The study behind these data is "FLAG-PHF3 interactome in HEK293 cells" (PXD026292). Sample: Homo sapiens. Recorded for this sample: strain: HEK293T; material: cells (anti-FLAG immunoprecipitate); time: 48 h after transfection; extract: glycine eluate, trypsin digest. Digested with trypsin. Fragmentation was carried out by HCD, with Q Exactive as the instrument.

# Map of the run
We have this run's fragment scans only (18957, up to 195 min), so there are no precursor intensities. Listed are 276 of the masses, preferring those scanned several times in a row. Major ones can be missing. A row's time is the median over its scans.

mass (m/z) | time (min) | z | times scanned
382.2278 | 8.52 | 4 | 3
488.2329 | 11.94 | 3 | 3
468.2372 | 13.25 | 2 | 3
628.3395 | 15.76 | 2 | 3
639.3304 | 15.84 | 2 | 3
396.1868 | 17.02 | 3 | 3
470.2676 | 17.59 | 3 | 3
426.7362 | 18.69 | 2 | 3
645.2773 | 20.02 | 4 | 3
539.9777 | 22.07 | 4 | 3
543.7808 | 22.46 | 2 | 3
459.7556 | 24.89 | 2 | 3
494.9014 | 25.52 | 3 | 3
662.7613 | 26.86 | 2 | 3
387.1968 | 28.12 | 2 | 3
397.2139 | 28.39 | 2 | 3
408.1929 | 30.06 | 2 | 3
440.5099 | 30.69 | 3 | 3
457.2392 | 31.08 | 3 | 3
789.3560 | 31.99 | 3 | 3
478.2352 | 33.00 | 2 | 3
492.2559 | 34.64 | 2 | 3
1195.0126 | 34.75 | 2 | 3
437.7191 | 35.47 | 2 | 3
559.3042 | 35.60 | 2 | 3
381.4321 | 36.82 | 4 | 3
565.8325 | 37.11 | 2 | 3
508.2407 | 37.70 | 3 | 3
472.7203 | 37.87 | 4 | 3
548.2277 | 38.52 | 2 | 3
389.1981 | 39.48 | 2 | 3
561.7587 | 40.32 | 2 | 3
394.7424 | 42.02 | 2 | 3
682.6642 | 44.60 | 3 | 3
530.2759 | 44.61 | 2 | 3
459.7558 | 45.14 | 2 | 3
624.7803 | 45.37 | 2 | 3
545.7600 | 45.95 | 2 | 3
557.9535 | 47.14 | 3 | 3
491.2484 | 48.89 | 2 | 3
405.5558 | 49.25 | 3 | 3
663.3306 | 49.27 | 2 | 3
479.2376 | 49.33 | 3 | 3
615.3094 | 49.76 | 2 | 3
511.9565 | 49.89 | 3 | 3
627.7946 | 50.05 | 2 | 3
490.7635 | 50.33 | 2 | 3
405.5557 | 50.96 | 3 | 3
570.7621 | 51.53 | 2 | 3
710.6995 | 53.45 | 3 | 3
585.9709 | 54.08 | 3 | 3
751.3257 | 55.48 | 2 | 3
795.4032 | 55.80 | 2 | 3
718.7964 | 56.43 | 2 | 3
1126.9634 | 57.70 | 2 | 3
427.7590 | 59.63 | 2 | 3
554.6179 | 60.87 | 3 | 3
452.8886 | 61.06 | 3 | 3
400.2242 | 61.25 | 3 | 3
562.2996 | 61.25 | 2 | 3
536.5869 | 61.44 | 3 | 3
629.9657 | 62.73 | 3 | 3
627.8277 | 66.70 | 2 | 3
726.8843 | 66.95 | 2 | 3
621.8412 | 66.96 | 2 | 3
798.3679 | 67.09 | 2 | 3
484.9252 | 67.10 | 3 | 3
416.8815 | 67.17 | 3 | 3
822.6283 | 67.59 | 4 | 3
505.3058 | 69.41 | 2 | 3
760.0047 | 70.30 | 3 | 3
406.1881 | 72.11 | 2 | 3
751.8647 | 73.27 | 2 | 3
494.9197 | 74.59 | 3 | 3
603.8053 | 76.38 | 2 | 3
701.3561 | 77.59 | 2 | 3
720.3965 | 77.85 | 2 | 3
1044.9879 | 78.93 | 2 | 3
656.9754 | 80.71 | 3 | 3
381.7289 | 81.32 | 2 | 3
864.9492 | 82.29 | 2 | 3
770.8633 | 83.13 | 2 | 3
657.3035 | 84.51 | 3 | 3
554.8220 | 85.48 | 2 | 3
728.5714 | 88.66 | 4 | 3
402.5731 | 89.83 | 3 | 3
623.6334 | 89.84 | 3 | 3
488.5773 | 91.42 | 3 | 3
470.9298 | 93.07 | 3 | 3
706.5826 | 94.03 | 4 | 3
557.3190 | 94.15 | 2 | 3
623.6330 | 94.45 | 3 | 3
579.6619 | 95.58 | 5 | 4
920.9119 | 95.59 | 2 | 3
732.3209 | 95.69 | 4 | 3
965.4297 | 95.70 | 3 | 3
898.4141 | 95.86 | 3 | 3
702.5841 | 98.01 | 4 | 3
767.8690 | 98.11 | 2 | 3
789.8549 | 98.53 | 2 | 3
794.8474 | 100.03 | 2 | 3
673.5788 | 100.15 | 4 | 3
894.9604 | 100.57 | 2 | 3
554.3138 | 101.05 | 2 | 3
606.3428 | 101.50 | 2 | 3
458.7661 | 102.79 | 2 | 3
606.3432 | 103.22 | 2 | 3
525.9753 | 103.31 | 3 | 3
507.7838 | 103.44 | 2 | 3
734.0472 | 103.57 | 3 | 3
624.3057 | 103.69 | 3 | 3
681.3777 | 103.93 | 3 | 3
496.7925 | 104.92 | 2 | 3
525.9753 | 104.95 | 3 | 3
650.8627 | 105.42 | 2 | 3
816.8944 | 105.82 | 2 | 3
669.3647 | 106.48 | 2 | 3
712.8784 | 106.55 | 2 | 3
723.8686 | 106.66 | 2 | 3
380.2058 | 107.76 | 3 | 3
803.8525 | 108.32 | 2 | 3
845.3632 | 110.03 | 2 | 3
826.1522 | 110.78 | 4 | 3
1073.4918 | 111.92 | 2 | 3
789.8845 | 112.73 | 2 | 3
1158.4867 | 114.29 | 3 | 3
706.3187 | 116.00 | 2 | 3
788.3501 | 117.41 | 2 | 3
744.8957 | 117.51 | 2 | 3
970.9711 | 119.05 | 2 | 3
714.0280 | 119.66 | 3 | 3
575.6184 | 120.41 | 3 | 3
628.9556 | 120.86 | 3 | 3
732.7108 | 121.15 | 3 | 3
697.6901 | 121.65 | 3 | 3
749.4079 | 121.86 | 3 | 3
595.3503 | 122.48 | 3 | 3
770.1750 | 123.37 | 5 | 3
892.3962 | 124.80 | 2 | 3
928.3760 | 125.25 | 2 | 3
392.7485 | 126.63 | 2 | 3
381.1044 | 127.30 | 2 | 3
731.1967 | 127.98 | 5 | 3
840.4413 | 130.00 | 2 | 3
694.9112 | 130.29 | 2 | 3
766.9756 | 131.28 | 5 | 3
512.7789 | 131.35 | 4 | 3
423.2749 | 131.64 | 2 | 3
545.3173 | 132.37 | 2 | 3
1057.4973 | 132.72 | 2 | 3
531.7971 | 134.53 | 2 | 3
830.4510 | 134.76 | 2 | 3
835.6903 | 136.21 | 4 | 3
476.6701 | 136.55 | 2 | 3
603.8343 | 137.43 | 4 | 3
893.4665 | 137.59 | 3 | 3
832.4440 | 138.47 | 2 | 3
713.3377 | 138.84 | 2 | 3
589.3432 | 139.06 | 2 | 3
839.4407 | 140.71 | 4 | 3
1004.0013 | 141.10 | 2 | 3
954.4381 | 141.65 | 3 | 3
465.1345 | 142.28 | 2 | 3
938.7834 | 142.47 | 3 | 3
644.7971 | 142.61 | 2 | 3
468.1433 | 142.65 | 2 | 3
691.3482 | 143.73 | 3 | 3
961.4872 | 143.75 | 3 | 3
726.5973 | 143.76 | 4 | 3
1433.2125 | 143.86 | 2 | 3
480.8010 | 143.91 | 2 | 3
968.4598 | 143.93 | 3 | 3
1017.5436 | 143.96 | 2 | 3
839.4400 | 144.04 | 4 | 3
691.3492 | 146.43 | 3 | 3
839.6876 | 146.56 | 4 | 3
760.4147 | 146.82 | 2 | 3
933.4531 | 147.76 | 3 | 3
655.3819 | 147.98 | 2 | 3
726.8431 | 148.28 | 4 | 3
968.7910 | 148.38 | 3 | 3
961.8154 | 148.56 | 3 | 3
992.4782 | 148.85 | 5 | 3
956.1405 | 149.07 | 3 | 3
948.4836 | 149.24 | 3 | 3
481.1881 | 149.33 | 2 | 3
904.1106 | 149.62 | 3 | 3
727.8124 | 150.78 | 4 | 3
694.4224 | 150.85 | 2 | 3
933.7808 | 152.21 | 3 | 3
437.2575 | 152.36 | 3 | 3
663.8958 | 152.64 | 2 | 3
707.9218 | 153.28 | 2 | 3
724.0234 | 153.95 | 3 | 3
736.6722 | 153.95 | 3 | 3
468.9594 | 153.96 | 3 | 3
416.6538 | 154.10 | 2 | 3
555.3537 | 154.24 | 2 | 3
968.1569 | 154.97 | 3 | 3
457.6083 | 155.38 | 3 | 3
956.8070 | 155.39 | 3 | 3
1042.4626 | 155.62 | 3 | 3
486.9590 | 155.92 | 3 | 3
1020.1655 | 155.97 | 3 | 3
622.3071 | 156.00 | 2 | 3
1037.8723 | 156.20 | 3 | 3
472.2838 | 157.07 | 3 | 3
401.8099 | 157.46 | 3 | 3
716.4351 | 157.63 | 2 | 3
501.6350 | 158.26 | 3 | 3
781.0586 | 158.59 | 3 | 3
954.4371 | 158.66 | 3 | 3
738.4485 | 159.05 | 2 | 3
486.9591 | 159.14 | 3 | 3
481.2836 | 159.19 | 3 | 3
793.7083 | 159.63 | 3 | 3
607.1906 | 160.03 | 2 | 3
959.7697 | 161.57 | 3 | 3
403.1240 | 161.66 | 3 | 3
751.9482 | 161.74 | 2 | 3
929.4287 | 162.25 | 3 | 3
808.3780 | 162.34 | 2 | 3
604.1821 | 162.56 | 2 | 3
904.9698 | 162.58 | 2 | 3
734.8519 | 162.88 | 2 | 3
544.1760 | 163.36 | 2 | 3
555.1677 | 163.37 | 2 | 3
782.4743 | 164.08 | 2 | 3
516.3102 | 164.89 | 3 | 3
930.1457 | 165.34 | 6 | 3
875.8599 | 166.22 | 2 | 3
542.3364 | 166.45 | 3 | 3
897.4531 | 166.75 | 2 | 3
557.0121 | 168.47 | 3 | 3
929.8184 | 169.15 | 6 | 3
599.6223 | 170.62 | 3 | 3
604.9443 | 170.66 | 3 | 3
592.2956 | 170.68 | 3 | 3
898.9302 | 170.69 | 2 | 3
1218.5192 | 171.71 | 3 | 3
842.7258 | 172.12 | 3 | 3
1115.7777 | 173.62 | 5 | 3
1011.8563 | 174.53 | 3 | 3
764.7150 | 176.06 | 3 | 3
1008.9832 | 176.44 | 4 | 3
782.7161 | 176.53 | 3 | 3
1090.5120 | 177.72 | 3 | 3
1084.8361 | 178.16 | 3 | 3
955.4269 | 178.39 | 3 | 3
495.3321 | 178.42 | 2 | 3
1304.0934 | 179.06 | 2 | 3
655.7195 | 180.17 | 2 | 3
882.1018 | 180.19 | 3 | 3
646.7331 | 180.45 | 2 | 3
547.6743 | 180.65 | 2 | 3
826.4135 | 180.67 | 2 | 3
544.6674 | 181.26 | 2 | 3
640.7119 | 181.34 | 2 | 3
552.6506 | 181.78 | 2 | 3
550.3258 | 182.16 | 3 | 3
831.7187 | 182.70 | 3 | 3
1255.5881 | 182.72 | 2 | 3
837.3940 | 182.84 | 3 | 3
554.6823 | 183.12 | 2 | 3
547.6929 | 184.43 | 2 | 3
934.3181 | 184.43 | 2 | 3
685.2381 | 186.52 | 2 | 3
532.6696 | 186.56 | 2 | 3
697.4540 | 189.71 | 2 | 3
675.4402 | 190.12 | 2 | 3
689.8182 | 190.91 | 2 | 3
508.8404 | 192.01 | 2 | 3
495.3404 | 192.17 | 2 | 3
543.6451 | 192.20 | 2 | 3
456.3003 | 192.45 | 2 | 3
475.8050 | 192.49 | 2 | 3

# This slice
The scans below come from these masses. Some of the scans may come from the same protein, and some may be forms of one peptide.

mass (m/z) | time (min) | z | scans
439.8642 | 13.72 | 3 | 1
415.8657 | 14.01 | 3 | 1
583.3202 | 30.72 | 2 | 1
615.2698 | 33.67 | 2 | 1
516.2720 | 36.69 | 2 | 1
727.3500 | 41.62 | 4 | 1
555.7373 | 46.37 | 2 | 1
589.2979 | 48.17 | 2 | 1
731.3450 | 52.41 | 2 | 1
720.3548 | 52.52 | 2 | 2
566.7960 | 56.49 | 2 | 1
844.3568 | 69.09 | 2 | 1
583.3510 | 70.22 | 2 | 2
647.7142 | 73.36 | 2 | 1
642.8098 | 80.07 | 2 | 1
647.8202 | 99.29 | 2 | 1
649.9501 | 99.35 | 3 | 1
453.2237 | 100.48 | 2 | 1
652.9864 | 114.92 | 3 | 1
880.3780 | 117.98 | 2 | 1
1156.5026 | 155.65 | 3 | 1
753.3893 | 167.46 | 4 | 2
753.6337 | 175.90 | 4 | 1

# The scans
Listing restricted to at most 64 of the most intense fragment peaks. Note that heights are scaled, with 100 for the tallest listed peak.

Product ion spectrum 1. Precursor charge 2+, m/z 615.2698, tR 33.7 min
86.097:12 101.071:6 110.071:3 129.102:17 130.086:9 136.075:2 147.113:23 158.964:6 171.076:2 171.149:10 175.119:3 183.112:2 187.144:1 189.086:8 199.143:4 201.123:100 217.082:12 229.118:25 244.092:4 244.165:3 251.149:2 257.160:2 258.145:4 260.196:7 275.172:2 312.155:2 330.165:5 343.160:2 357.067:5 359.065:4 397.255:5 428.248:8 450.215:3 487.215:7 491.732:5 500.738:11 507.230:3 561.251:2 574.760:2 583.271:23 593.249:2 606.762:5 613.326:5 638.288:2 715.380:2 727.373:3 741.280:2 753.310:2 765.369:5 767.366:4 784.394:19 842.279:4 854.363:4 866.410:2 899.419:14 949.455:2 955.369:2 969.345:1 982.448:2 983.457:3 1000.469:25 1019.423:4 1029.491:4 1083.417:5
First choice: SEM(ox)TPEELQK + a sodium ion in place of a proton (+21.982 Da) (site open)
Confidence: 90%
Peak labels:
86.097: imm. L/I
101.071: imm. Q
129.102: y_1-H2O
130.086: y_1-NH3
147.113: y_1
189.086: a_2
217.082: b_2
257.160: y_2-H2O
258.145: y_2-NH3
275.172: y_2
507.230: y_8++
583.271: precursor-CH4SO++
606.762: precursor-NH3++
765.369: y_6
842.279: b_7
866.410: y_7
949.455: y_8-CH4SO
955.369: b_8
1019.423: b_9-CH4SO
1083.417: b_9

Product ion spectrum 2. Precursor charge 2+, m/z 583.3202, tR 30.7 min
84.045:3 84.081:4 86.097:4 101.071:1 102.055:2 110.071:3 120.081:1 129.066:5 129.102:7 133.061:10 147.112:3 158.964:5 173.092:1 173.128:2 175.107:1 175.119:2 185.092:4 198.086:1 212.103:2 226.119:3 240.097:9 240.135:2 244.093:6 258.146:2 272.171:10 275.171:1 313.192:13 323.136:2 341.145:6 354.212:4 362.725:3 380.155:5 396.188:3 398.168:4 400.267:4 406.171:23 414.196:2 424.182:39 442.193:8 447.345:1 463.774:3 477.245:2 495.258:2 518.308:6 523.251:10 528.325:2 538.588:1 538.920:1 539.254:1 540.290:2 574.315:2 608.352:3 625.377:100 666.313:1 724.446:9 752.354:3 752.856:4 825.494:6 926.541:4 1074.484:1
First choice: (pyro)-QQTTVPQKPR
Confidence: 99%
Peak labels:
84.045: a_1
84.081: imm. K-NH3
101.071: imm. Q
175.119: y_1
212.103: a_2
226.119: int(PQ)
240.097: b_2
272.171: y_2
313.192: y_5++
323.136: b_3-H2O
341.145: b_3
354.212: y_6-NH3++
362.725: y_6++
400.267: y_3
414.196: a_4
424.182: b_4-H2O
442.193: b_4
463.774: y_8++
523.251: b_5-H2O
528.325: y_4
574.315: precursor-H2O++
608.352: y_5-NH3
625.377: y_5
724.446: y_6
825.494: y_7
926.541: y_8

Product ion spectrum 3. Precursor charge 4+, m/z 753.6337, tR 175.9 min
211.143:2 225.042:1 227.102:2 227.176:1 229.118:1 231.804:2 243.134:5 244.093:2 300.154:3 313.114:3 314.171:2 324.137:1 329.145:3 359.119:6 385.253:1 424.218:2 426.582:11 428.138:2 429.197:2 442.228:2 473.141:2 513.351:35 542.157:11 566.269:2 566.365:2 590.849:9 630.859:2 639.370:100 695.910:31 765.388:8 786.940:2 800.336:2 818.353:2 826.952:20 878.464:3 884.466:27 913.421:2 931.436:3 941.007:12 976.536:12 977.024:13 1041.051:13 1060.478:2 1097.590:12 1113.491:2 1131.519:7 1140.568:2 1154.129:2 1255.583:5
First choice: DGN(deam)ASGTTLLEALDC(mmts)ILPPTRPTDKPLR
Confidence: 85%
Peak labels:
211.143: int(LP)
227.176: int(LL)
229.118: int(LD)
243.134: int(LE)
244.093: int(GN(deam)A)
300.154: int(ALD)
314.171: int(LEA)
359.119: b_4
385.253: y_3
426.582: y_11+++
428.138: b_5-H2O
429.197: int(EALD)
442.228: int(PTDK)
513.351: y_4
590.849: y_10++
630.859: y_11-NH3++
639.370: y_11++
695.910: y_12++
800.336: b_9-H2O
818.353: b_9
826.952: y_14++
884.466: y_15++
913.421: b_10-H2O
931.436: b_10
941.007: y_16++
1041.051: y_18++
1060.478: b_11
1097.590: y_19++
1131.519: b_12
1154.129: y_20++

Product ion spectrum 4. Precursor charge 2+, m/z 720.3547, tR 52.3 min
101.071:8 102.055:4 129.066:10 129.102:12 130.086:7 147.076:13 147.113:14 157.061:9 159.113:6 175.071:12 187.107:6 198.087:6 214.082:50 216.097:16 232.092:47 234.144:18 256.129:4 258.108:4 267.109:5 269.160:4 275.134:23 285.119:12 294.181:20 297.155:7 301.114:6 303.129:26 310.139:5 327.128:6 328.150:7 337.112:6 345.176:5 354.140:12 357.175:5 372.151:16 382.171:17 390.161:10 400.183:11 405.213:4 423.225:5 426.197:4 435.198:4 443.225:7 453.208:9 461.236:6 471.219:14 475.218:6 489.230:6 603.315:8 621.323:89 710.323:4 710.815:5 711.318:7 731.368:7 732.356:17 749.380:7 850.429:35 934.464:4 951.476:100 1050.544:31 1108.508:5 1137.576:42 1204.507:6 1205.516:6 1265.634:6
First choice: SSGASVTTQPTEFK
Confidence: 99%
Peak labels:
101.071: imm. Q
102.055: imm. E
129.066: int(GA)
129.102: y_1-H2O
130.086: y_1-NH3
147.076: a_2
147.113: y_1
157.061: b_2-H2O
159.113: int(SV-CO)
175.071: b_2
187.107: int(SV)
198.087: int(SGA-H2O)
214.082: b_3-H2O
216.097: int(SGA)
232.092: b_3
275.134: a_4
285.119: b_4-H2O
294.181: y_2
303.129: b_4
310.139: int(PTE-H2O)
328.150: int(PTE)
372.151: b_5-H2O
390.161: b_5
405.213: y_3-H2O
423.225: y_3
461.236: a_6
471.219: b_6-H2O
475.218: int(PTEF)
489.230: b_6
603.315: y_5-H2O
621.323: y_5
731.368: y_6-H2O
732.356: y_6-NH3
749.380: y_6
850.429: y_7
951.476: y_8
1050.544: y_9
1137.576: y_10
1265.634: y_12

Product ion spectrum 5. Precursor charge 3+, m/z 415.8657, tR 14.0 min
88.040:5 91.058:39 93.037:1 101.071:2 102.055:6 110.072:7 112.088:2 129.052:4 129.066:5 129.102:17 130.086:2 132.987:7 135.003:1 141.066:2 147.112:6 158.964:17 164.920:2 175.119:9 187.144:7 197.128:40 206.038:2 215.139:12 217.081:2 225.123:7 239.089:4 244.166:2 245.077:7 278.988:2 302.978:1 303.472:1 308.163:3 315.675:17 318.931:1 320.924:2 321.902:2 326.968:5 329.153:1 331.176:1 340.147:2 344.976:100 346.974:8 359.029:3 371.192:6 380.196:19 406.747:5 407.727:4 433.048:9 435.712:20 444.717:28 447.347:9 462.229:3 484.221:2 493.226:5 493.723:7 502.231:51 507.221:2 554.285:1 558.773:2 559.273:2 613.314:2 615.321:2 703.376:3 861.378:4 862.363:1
First choice: ELDEEGNQRR
Confidence: 99%
Peak labels:
88.040: imm. D
101.071: imm. Q
102.055: a_1
112.088: imm. R-NH3
175.119: y_1
215.139: a_2
225.123: b_2-H2O
315.675: y_5++
340.147: b_3-H2O
371.192: y_6-H2O++
380.196: y_6++
435.712: y_7-H2O++
444.717: y_7++
493.226: y_8-H2O++
502.231: y_8++
558.773: y_9++
559.273: y_9++ isotope
613.314: y_5-NH3

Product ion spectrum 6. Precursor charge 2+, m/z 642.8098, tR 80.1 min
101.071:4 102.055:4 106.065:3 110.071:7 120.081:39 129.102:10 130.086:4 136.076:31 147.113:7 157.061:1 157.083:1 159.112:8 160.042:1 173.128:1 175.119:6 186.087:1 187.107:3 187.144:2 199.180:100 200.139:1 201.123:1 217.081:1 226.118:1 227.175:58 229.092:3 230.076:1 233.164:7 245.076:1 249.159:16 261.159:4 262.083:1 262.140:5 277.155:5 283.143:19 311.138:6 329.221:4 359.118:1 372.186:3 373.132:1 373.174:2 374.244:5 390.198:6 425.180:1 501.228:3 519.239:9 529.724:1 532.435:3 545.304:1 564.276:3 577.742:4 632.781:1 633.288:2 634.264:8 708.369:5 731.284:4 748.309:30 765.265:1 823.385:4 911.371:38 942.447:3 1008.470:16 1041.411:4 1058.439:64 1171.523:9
First choice: ILFYNDEQDK
Confidence: 99%
Peak labels:
101.071: imm. Q
102.055: imm. E
120.081: imm. F
129.102: y_1-H2O
130.086: y_1-NH3
136.076: imm. Y
147.113: y_1
199.180: a_2
217.081: int(DE-CO)
227.175: b_2
230.076: int(ND)
233.164: int(LF-CO)
245.076: int(DE)
261.159: int(LF)
262.140: y_2
283.143: int(FY-CO)
311.138: int(FY)
359.118: int(NDE)
372.186: y_3-H2O
373.132: int(DEQ)
373.174: y_3-NH3
374.244: b_3
390.198: y_3
425.180: int(FYN)
501.228: y_4-H2O
519.239: y_4
529.724: y_8++
634.264: y_5
731.284: y_6-NH3
748.309: y_6
911.371: y_7
1041.411: y_8-NH3
1058.439: y_8
1171.523: y_9

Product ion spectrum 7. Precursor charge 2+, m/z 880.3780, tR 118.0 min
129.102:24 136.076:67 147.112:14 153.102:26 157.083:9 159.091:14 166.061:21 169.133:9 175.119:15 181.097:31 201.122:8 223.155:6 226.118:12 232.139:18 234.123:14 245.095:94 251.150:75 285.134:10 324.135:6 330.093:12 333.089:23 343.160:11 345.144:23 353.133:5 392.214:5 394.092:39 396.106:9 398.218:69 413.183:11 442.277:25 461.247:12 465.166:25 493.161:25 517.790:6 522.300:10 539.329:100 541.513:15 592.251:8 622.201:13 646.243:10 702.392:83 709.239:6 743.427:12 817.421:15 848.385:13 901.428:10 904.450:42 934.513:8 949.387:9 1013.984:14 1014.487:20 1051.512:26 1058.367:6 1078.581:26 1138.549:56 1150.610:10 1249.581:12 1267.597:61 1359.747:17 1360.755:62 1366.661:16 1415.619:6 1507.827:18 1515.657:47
First choice: PM(ox)C(mmts)VESFSDYPPLGR
Confidence: 95%
Peak labels:
136.076: imm. Y
175.119: y_1
181.097: b_2-CH4SO
232.139: y_2
245.095: b_2
330.093: b_3-CH4SO
394.092: b_3
396.106: int(M(ox)C(mmts)V)
442.277: y_4
465.166: a_4
493.161: b_4
522.300: y_5-NH3
539.329: y_5
622.201: b_5
702.392: y_6
709.239: b_6
817.421: y_7
904.450: y_8
1051.512: y_9
1058.367: b_9
1138.549: y_10
1249.581: y_11-H2O
1267.597: y_11
1366.661: y_12
1515.657: y_13

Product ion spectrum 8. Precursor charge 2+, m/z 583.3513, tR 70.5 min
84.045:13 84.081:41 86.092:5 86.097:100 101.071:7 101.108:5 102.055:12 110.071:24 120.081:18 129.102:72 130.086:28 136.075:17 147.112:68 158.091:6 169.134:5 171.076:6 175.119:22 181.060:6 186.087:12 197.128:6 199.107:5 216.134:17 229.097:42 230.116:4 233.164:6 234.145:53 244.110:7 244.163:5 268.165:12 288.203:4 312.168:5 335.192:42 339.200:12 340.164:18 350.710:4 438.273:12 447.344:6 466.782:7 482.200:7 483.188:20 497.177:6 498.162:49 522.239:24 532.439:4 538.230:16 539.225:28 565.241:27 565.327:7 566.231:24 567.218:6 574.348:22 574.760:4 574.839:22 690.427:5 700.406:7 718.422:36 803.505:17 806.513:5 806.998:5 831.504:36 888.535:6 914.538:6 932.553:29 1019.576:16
First choice: RLIFSTITSK
Confidence: 90%
Peak labels:
84.081: imm. K-NH3
86.097: imm. L/I
101.108: imm. K
120.081: imm. F
129.102: y_1-H2O
130.086: y_1-NH3
147.112: y_1
216.134: y_2-H2O
234.145: y_2
335.192: y_3
350.710: b_6-H2O++
466.782: b_8++
574.348: precursor-H2O++
574.839: precursor-NH3++
690.427: a_6
700.406: b_6-H2O
718.422: b_6
831.504: b_7
914.538: b_8-H2O
932.553: b_8
1019.576: b_9

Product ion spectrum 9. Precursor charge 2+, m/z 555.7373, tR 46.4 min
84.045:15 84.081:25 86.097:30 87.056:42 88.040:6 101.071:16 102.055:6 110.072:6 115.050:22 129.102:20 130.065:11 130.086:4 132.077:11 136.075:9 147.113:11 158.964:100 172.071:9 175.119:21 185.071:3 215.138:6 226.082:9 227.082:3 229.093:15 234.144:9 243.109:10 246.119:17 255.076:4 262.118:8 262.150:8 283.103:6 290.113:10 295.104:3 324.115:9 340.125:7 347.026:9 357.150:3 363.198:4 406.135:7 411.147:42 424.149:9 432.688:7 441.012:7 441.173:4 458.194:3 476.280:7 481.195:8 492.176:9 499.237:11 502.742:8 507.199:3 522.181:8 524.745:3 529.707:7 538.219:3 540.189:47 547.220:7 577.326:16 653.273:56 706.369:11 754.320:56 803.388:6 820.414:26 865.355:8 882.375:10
First choice: GGNQTLESC(mmts)R
Confidence: 99%
Peak labels:
84.045: imm. E-H2O
86.097: imm. L/I
87.056: a_2
101.071: imm. Q
102.055: imm. E
115.050: b_2
172.071: int(GN)
175.119: y_1
215.138: int(TL)
229.093: b_3
243.109: int(NQ)
324.115: y_2
340.125: b_4-NH3
357.150: b_4
411.147: y_3
432.688: y_7-H2O++
441.173: b_5-NH3
458.194: b_5
522.181: y_4-H2O
540.189: y_4
547.220: precursor-NH3++
653.273: y_5
754.320: y_6
865.355: y_7-NH3
882.375: y_7

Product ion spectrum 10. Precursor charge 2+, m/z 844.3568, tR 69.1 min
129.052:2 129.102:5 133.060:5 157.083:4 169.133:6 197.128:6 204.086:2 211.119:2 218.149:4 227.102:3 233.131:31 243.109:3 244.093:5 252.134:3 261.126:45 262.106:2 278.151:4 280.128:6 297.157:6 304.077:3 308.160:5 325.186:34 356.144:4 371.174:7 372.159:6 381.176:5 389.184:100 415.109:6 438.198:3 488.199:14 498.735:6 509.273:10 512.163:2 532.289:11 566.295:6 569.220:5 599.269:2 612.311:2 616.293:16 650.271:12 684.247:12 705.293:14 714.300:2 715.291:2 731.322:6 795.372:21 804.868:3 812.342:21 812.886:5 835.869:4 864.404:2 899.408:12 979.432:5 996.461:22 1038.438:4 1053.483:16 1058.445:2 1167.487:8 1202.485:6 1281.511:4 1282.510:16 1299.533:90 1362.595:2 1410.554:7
First choice: M(ox)LQPC(mmts)GPPADKPEEN
Confidence: 99%
Peak labels:
133.060: y_1
197.128: b_2-CH4SO
227.102: int(PE)
233.131: a_2
244.093: y_2-H2O
252.134: int(GPP)
261.126: b_2
262.106: y_2
304.077: int(PC(mmts)G)
325.186: b_3-CH4SO
356.144: int(PEE)
371.174: b_3-H2O
372.159: b_3-NH3
381.176: int(PPAD)
389.184: b_3
488.199: y_4
498.735: y_9++
509.273: int(PPADK)
569.220: int(PC(mmts)GPPA)
599.269: y_5-NH3
616.293: y_5
650.271: y_12++
705.293: b_13-NH3++
714.300: y_13++
731.322: y_6
899.408: y_8
979.432: y_9-NH3
996.461: y_9
1053.483: y_10
1202.485: y_11
1281.511: y_12-H2O
1282.510: y_12-NH3
1299.533: y_12
1410.554: y_13-NH3

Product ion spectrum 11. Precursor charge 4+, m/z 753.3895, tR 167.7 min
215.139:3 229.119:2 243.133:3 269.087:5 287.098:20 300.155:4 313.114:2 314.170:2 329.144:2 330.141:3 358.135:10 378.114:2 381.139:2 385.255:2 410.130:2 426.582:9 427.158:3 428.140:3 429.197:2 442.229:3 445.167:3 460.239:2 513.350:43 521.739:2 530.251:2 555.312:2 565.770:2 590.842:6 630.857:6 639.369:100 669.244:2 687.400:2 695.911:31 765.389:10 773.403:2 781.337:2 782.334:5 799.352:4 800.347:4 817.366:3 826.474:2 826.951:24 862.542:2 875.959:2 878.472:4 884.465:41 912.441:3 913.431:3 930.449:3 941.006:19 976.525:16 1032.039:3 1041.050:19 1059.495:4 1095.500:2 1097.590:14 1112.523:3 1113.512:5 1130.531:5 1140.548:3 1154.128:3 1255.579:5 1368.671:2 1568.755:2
Compared with scan 3, this peptide measures about 0.98 Da lighter. Recurring here: scan 3's y_11+++, y_12++, y_14++, y_15++, y_16++, y_18++, y_19++ and y_20++. Moved by the same mass: scan 3's b_4 to 358.135, b_9 to 817.366, b_10 to 930.449, b_11 to 1059.495, b_12 to 1130.531.
First choice: DGNASGTTLLEALDC(mmts)ILPPTRPTDKPLR
Confidence: 99%
Peak labels:
215.139: int(TL)
229.119: int(LD)
243.133: int(LE)
269.087: b_3-H2O
287.098: b_3
300.155: int(ALD)
314.170: int(LEA)
330.141: a_4
358.135: b_4
378.114: int(LDC(mmts))
385.255: y_3
426.582: y_11+++
427.158: b_5-H2O
428.140: b_5-NH3
429.197: int(EALD)
442.229: int(PTDK)
445.167: b_5
513.350: y_4
590.842: y_10++
630.857: y_11-NH3++
639.369: y_11++
687.400: y_12-NH3++
695.911: y_12++
799.352: b_9-H2O
800.347: b_9-NH3
817.366: b_9
826.474: y_7
826.951: y_14++
875.959: y_15-NH3++
884.465: y_15++
912.441: b_10-H2O
913.431: b_10-NH3
930.449: b_10
941.006: y_16++
976.525: y_17++
1032.039: y_18-H2O++
1041.050: y_18++
1059.495: b_11
1097.590: y_19++
1112.523: b_12-H2O
1113.512: b_12-NH3
1130.531: b_12
1154.128: y_20++

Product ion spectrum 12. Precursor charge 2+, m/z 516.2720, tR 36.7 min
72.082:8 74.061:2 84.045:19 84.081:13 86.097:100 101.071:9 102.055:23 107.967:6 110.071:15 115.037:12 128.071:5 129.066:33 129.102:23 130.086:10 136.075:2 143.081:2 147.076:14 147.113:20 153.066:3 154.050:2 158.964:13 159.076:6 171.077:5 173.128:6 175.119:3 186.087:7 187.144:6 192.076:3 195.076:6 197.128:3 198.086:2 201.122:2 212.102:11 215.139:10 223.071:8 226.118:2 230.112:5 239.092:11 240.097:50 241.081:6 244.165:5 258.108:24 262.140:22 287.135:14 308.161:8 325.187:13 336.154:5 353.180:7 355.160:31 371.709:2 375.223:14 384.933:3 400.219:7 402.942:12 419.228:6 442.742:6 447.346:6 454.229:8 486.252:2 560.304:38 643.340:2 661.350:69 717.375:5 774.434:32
First choice: EQITGQIDK
Confidence: 99%
Peak labels:
74.061: imm. T
84.045: imm. E-H2O
84.081: imm. K-NH3
86.097: imm. L/I
101.071: imm. Q
102.055: a_1
129.102: y_1-H2O
130.086: y_1-NH3
147.113: y_1
159.076: int(TG)
186.087: int(GQ)
187.144: int(IT-CO)
197.128: int(IT-H2O)
215.139: int(IT)
230.112: a_2
240.097: b_2-H2O
241.081: b_2-NH3
258.108: b_2
262.140: y_2
287.135: int(TGQ)
353.180: b_3-H2O
375.223: y_3
400.219: int(QITG)
442.742: y_8-H2O++
454.229: b_4-H2O
486.252: y_4-NH3
560.304: y_5
643.340: y_6-H2O
661.350: y_6
774.434: y_7

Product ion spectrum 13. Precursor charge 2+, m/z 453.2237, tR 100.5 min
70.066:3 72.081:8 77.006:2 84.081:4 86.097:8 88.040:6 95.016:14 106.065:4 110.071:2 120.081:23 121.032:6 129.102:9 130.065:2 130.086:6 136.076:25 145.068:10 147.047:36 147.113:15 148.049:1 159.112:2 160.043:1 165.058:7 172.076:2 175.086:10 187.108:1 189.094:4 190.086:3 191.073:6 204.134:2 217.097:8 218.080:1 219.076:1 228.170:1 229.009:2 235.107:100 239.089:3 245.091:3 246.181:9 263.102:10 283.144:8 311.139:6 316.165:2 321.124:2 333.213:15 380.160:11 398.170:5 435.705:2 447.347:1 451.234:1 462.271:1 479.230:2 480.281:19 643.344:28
First choice: DFYFSVK
Confidence: 99%
Peak labels:
72.081: imm. V
84.081: imm. K-NH3
88.040: a_1
120.081: imm. F
129.102: y_1-H2O
130.086: y_1-NH3
136.076: imm. Y
147.113: y_1
159.112: int(SV-CO)
187.108: int(SV)
228.170: y_2-H2O
235.107: a_2
245.091: b_2-H2O
246.181: y_2
263.102: b_2
283.144: int(FY-CO)
311.139: int(FY)
333.213: y_3
398.170: a_3
462.271: y_4-H2O
480.281: y_4
643.344: y_5

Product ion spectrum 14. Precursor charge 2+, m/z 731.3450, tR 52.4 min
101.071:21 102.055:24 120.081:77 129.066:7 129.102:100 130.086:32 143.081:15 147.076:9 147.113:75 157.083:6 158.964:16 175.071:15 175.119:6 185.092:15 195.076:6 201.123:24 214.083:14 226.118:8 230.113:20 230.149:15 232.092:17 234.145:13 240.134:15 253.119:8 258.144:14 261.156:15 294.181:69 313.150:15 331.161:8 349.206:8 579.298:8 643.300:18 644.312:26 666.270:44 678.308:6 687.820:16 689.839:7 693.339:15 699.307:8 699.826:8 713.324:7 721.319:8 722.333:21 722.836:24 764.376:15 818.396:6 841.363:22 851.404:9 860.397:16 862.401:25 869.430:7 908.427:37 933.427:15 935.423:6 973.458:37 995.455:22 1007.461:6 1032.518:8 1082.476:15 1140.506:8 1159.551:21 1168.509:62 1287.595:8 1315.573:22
Compared with scan 4, the neutral mass is about 21.98 Da heavier. Recurring here: scan 4's b_2, b_3, y_1 and y_2. Shifted by that mass: scan 4's y_5 to 643.300, y_8 to 973.458, y_10 to 1159.551.
First choice: SSGASVTTQPTEFK with a sodium ion in place of a proton (+21.982 Da); the site is not settled
Confidence: 90%
Peak labels:
101.071: imm. Q
120.081: imm. F
129.066: int(GA)
129.102: y_1-H2O
130.086: y_1-NH3
147.076: a_2
147.113: y_1
175.071: b_2
201.123: int(VT)
214.083: b_3-H2O
226.118: int(QP)
230.113: int(TQ)
232.092: b_3
240.134: int(ASV-H2O)
258.144: int(ASV)
294.181: y_2
313.150: int(TTQ-H2O)
331.161: int(TTQ)
643.300: y_5
644.312: y_12++
687.820: y_13++
722.333: precursor-H2O++
722.836: precursor-NH3++
973.458: y_8
1140.506: a_12
1159.551: y_10
1168.509: b_12
1315.573: b_13

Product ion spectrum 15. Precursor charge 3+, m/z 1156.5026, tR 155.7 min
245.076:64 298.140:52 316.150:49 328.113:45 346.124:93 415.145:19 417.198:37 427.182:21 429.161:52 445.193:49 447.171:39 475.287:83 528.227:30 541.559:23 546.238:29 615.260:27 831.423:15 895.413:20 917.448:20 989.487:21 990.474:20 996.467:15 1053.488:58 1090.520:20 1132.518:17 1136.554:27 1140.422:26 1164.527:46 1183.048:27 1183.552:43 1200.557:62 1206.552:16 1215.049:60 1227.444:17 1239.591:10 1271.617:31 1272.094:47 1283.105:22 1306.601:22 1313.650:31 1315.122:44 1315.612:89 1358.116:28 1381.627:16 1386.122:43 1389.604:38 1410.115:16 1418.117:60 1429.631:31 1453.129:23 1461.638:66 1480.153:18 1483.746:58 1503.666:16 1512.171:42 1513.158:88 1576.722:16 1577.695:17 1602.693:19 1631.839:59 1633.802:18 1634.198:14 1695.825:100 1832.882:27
First choice: VTDETSGC(mmts)SLTC(mmts)AQFHPDGLIFGTGTM(ox)DSQIK
Confidence: 99%
Peak labels:
245.076: int(DE)
298.140: b_3-H2O
316.150: b_3
328.113: int(TDE-H2O)
346.124: int(TDE)
417.198: a_4
427.182: b_4-H2O
445.193: b_4
447.171: int(TDET)
475.287: y_4
528.227: b_5-H2O
546.238: b_5
615.260: b_6-H2O
831.423: y_8-CH4SO
895.413: y_8
989.487: y_10-CH4SO
990.474: y_18++
996.467: y_9
1053.488: y_10
1136.554: y_11-CH4SO
1164.527: y_21++
1183.048: y_22-CH4SO++
1183.552: y_22-CH4SO++ isotope
1200.557: y_11
1215.049: y_22++
1306.601: y_24-NH3++
1313.650: y_12
1386.122: y_26-CH4SO++
1389.604: y_25++
1418.117: y_26++
1429.631: y_27-CH4SO++
1453.129: y_27-NH3++
1461.638: y_27++
1483.746: y_14
1634.198: y_30++
1695.825: y_16
1832.882: y_17

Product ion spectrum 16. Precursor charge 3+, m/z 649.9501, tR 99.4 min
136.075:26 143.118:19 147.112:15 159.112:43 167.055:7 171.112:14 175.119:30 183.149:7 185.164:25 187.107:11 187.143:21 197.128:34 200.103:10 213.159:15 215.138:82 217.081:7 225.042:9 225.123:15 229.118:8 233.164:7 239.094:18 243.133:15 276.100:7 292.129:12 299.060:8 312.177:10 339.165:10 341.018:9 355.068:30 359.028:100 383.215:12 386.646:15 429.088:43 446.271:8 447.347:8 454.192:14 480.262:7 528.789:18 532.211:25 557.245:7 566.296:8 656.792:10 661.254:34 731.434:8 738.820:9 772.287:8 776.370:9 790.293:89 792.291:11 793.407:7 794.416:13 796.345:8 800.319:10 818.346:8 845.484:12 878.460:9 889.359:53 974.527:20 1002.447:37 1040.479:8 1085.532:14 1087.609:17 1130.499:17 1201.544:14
First choice: ELNDM(ox)QAQLVEEC(mmts)AHR
Confidence: 99%
Peak labels:
175.119: y_1
185.164: int(LV-CO)
200.103: int(QA)
213.159: int(LV)
215.138: a_2
225.123: b_2-H2O
229.118: int(VE)
243.133: b_2
276.100: int(M(ox)Q)
312.177: y_2
339.165: b_3-H2O
383.215: y_3
386.646: y_6-H2O++
454.192: b_4-H2O
532.211: y_4
557.245: y_9-NH3++
656.792: y_11-NH3++
661.254: y_5
738.820: y_12++
772.287: y_6-H2O
790.293: y_6
796.345: y_13++
800.319: b_7-H2O
889.359: y_7
1002.447: y_8
1130.499: y_9
1201.544: y_10

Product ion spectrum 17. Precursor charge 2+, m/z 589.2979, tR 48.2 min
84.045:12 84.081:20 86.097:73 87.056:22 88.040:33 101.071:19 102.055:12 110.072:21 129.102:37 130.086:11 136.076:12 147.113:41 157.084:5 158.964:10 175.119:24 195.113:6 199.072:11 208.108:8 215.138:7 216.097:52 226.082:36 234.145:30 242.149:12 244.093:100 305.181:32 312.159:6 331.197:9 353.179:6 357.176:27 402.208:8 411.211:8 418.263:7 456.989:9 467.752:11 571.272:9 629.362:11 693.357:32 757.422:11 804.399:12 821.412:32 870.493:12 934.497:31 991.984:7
First choice: NELQM(ox)QLASK
Confidence: 99%
Peak labels:
84.045: imm. E-H2O
84.081: imm. K-NH3
86.097: imm. L/I
87.056: a_1
101.071: imm. Q
102.055: imm. E
129.102: y_1-H2O
130.086: y_1-NH3
147.113: y_1
216.097: a_2
226.082: b_2-H2O
234.145: y_2
242.149: int(LQ)
244.093: b_2
305.181: y_3
357.176: b_3
402.208: y_7-H2O++
411.211: y_7++
418.263: y_4
467.752: y_8++
629.362: y_6-CH4SO
693.357: y_6
757.422: y_7-CH4SO
804.399: y_7-NH3
821.412: y_7
934.497: y_8

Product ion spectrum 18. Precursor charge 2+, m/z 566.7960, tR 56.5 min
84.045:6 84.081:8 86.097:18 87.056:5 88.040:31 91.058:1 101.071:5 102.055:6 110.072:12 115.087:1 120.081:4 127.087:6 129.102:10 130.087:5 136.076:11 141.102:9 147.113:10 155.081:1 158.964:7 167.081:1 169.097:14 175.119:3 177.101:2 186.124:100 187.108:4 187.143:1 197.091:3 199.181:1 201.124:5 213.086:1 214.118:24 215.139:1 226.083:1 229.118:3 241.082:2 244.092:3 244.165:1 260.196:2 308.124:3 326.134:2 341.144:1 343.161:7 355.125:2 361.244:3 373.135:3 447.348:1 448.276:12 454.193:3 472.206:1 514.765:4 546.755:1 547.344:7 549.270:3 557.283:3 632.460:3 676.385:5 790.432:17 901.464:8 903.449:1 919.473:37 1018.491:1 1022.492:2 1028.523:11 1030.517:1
First choice: NVENEVSTLK
Confidence: 99%
Peak labels:
84.045: imm. E-H2O
84.081: imm. K-NH3
86.097: imm. L/I
87.056: a_1
102.055: imm. E
129.102: y_1-H2O
130.087: y_1-NH3
147.113: y_1
169.097: int(VS-H2O)
186.124: a_2
187.108: int(VS)
187.143: int(TL-CO)
197.091: b_2-NH3
201.124: int(VE-CO)
214.118: b_2
215.139: int(TL)
226.083: int(EN-H2O)
229.118: int(VE)
244.092: int(EN)
260.196: y_2
326.134: b_3-NH3
343.161: b_3
355.125: int(ENE-H2O)
361.244: y_3
373.135: int(ENE)
448.276: y_4
472.206: int(VENE)
547.344: y_5
676.385: y_6
790.432: y_7
901.464: y_8-H2O
919.473: y_8

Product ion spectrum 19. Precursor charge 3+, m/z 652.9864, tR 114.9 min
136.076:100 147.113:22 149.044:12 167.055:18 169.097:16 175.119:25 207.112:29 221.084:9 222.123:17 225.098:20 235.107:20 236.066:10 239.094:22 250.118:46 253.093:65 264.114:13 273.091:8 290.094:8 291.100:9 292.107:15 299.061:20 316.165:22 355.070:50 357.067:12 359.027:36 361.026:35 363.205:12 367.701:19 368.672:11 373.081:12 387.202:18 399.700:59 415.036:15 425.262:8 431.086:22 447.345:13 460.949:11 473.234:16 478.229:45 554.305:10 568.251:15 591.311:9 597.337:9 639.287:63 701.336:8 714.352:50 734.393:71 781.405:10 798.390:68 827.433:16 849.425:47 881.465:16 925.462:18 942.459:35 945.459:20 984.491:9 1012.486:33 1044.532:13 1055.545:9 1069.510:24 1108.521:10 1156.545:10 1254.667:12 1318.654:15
First choice: DHPAFAPLYFPM(ox)ELHR
Confidence: 99%
Peak labels:
136.076: imm. Y
175.119: y_1
225.098: a_2
253.093: b_2
316.165: int(PAF)
367.701: y_6-CH4SO++
368.672: b_7++
387.202: int(PAFA)
399.700: y_6++
425.262: y_3
473.234: y_7++
554.305: y_4
568.251: b_5
597.337: int(PAFAPL)
639.287: b_6
701.336: y_5
734.393: y_6-CH4SO
798.390: y_6
849.425: b_8
881.465: y_7-CH4SO
945.459: y_7
984.491: a_9
1012.486: b_9
1108.521: y_8
1254.667: y_10-CH4SO
1318.654: y_10

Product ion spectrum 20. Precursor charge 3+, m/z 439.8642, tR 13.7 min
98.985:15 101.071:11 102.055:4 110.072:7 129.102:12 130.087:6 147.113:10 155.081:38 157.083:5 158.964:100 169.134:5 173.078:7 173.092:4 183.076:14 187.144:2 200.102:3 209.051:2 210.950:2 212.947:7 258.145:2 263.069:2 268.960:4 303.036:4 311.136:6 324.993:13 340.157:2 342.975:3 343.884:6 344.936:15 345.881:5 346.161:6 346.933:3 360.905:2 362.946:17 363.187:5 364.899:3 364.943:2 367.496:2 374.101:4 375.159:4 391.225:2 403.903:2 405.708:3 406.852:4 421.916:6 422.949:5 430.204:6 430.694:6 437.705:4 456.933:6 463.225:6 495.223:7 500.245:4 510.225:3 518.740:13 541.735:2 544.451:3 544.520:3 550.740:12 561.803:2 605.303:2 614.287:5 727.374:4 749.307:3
First choice: EAQDM(ox)LNHSEK
Confidence: 99%
Peak labels:
101.071: imm. Q
102.055: a_1
110.072: imm. H
129.102: y_1-H2O
130.087: y_1-NH3
147.113: y_1
173.092: a_2
183.076: b_2-H2O
258.145: y_2-H2O
311.136: b_3-H2O
346.161: y_3-NH3
363.187: y_3
405.708: y_7-CH4SO++
437.705: y_7++
463.225: y_8-CH4SO++
495.223: y_8++
500.245: y_4
550.740: y_9-NH3++
614.287: y_5
727.374: y_6

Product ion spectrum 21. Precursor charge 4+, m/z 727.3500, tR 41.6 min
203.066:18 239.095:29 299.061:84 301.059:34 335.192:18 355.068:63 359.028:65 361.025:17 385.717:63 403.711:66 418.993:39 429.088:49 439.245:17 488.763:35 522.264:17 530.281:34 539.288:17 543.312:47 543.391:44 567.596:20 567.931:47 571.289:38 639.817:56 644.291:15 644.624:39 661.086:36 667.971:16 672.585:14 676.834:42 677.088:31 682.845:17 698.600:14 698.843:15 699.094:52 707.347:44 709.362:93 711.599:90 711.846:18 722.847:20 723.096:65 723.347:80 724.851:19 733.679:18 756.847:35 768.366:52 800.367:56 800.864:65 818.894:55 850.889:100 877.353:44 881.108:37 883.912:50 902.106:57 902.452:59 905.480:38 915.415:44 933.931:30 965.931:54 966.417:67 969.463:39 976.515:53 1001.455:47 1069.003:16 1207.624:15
First choice: DSPGRPVPVATETSSM(ox)HGANETPSGRPR
Confidence: 90%
Peak labels:
203.066: b_2
335.192: y_6++
385.717: y_7++
403.711: b_8++
488.763: b_10++
530.281: b_11-H2O++
539.288: b_11++
567.596: y_16+++
571.289: y_11++
639.817: y_12++
644.291: y_18+++
667.971: y_19+++
676.834: y_26++++
677.088: y_26++++ isotope
709.362: b_7
722.847: precursor-H2O++++
723.096: precursor-NH3++++
723.347: precursor-NH3++++ isotope
724.851: y_14-CH4SO++
756.847: y_14++
768.366: y_15-CH4SO++
800.367: y_15++
800.864: y_15++ isotope
818.894: y_16-CH4SO++
850.889: y_16++
902.106: y_26+++
905.480: b_9
915.415: y_17++
933.931: y_18-CH4SO++
965.931: y_18++
969.463: precursor+++
976.515: b_10
1001.455: y_19++

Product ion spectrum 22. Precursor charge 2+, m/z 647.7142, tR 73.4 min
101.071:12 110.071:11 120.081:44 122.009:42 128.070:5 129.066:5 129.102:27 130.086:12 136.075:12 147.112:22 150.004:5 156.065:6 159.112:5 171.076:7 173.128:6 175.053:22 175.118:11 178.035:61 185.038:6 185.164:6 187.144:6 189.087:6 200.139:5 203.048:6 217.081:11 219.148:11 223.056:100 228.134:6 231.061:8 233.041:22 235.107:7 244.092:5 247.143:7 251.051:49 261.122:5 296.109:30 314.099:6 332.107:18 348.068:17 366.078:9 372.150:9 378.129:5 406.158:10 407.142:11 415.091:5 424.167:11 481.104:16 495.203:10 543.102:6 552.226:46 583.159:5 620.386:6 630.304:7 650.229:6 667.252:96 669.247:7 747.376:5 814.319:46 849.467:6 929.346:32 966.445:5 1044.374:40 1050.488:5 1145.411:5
First choice: C(mmts)TDDFN(deam)GAQC(mmts)K
Confidence: 99%
Peak labels:
101.071: imm. Q
120.081: imm. F
122.009: a_1
129.066: int(GA)
129.102: y_1-H2O
130.086: y_1-NH3
147.112: y_1
189.087: int(TD-CO)
217.081: int(TD)
223.056: a_2
231.061: int(DD)
233.041: b_2-H2O
244.092: int(N(deam)GA)
251.051: b_2
296.109: y_2
314.099: int(TDD-H2O)
332.107: int(TDD)
348.068: b_3-H2O
366.078: b_3
372.150: int(N(deam)GAQ)
378.129: int(DDF)
406.158: y_3-H2O
407.142: y_3-NH3
424.167: y_3
481.104: b_4
495.203: y_4
552.226: y_5
650.229: y_6-NH3
667.252: y_6
814.319: y_7
929.346: y_8
1044.374: y_9
1145.411: y_10

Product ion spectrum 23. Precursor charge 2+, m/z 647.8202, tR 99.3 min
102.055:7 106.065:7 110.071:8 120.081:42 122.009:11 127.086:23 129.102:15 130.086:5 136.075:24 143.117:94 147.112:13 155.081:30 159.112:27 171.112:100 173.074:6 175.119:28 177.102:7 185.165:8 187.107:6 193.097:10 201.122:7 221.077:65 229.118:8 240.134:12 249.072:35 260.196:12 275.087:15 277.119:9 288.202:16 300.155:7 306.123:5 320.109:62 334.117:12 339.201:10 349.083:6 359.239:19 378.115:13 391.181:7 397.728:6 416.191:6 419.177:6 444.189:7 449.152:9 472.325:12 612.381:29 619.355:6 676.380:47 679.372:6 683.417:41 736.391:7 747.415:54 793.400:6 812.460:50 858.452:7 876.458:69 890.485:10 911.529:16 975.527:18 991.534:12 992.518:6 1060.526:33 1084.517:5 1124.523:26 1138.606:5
First choice: AVC(mmts)VEAGM(ox)IALR
Confidence: 99%
Peak labels:
102.055: imm. E
143.117: a_2
171.112: b_2
175.119: y_1
201.122: int(VE-CO)
221.077: int(VC(mmts)-CO)
229.118: int(VE)
249.072: int(VC(mmts))
288.202: y_2
300.155: int(VEA)
320.109: b_3
359.239: y_3
378.115: int(C(mmts)VE)
391.181: a_4
419.177: b_4
449.152: int(C(mmts)VEA)
472.325: y_4
612.381: y_6-CH4SO
619.355: y_5
676.380: y_6
683.417: y_7-CH4SO
747.415: y_7
812.460: y_8-CH4SO
858.452: y_8-H2O
876.458: y_8
911.529: y_9-CH4SO
975.527: y_9
1060.526: y_10-CH4SO
1124.523: y_10

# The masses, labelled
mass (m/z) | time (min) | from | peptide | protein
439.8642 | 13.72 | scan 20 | EAQDM(ox)LNHSEK | ROCK1
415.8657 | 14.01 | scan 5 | ELDEEGNQRR | ROCK1
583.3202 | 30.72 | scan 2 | (pyro)-QQTTVPQKPR | POLDIP3
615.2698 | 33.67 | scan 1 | SEM(ox)TPEELQK with a sodium ion in place of a proton (+21.982 Da); the site is not settled | SNRPD2
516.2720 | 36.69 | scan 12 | EQITGQIDK | RBBP6
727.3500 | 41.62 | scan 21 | DSPGRPVPVATETSSM(ox)HGANETPSGRPR | TACC3
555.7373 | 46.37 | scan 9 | GGNQTLESC(mmts)R | DSC3, a contaminant
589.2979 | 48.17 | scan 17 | NELQM(ox)QLASK | ROCK1
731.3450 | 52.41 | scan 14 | SSGASVTTQPTEFK with a sodium ion in place of a proton (+21.982 Da); the site is not settled | POLDIP3
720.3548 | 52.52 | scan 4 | SSGASVTTQPTEFK | POLDIP3
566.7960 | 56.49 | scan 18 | NVENEVSTLK | ROCK1
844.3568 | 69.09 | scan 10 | M(ox)LQPC(mmts)GPPADKPEEN | SF3B5
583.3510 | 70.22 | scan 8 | RLIFSTITSK | PSMC4
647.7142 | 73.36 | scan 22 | C(mmts)TDDFN(deam)GAQC(mmts)K | PSMC3
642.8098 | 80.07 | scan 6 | ILFYNDEQDK | ROCK1
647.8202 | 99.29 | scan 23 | AVC(mmts)VEAGM(ox)IALR | PSMC3
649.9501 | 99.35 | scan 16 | ELNDM(ox)QAQLVEEC(mmts)AHR | ROCK1
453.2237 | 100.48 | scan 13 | DFYFSVK | GAR1
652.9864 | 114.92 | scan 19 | DHPAFAPLYFPM(ox)ELHR | HMOX2
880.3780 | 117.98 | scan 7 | PM(ox)C(mmts)VESFSDYPPLGR | EEF1A1 (or a close relative)
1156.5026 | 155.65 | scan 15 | VTDETSGC(mmts)SLTC(mmts)AQFHPDGLIFGTGTM(ox)DSQIK | PRPF19
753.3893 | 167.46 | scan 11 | DGNASGTTLLEALDC(mmts)ILPPTRPTDKPLR | EEF1A1 (or a close relative)
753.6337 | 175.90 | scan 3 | DGN(deam)ASGTTLLEALDC(mmts)ILPPTRPTDKPLR | EEF1A1 (or a close relative)

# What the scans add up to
- Scans 2, 4 and 14: 2 peptides of Polymerase delta-interacting protein 3 (POLDIP3, Q9BY77). These scans cover residues 103-112 and 405-418 of its 421 residues.
- Scans 3, 7 and 11: 2 peptides of Elongation factor 1-alpha 1 (EEF1A1, P68104). These scans cover residues 220-247 and 409-423 of its 462 residues. Each could also come from a close relative.
- Scans 5, 6, 16, 17, 18 and 20: 6 peptides of Rho-associated protein kinase 1 (ROCK1, Q13464). These scans cover residues 466-475, 511-520, 654-664, 1058-1083 and 1150-1159 of its 1354 residues.
- Scans 22 and 23: 2 peptides of 26S proteasome regulatory subunit 6A (PSMC3, P17980). These scans cover residues 387-409 of its 439 residues.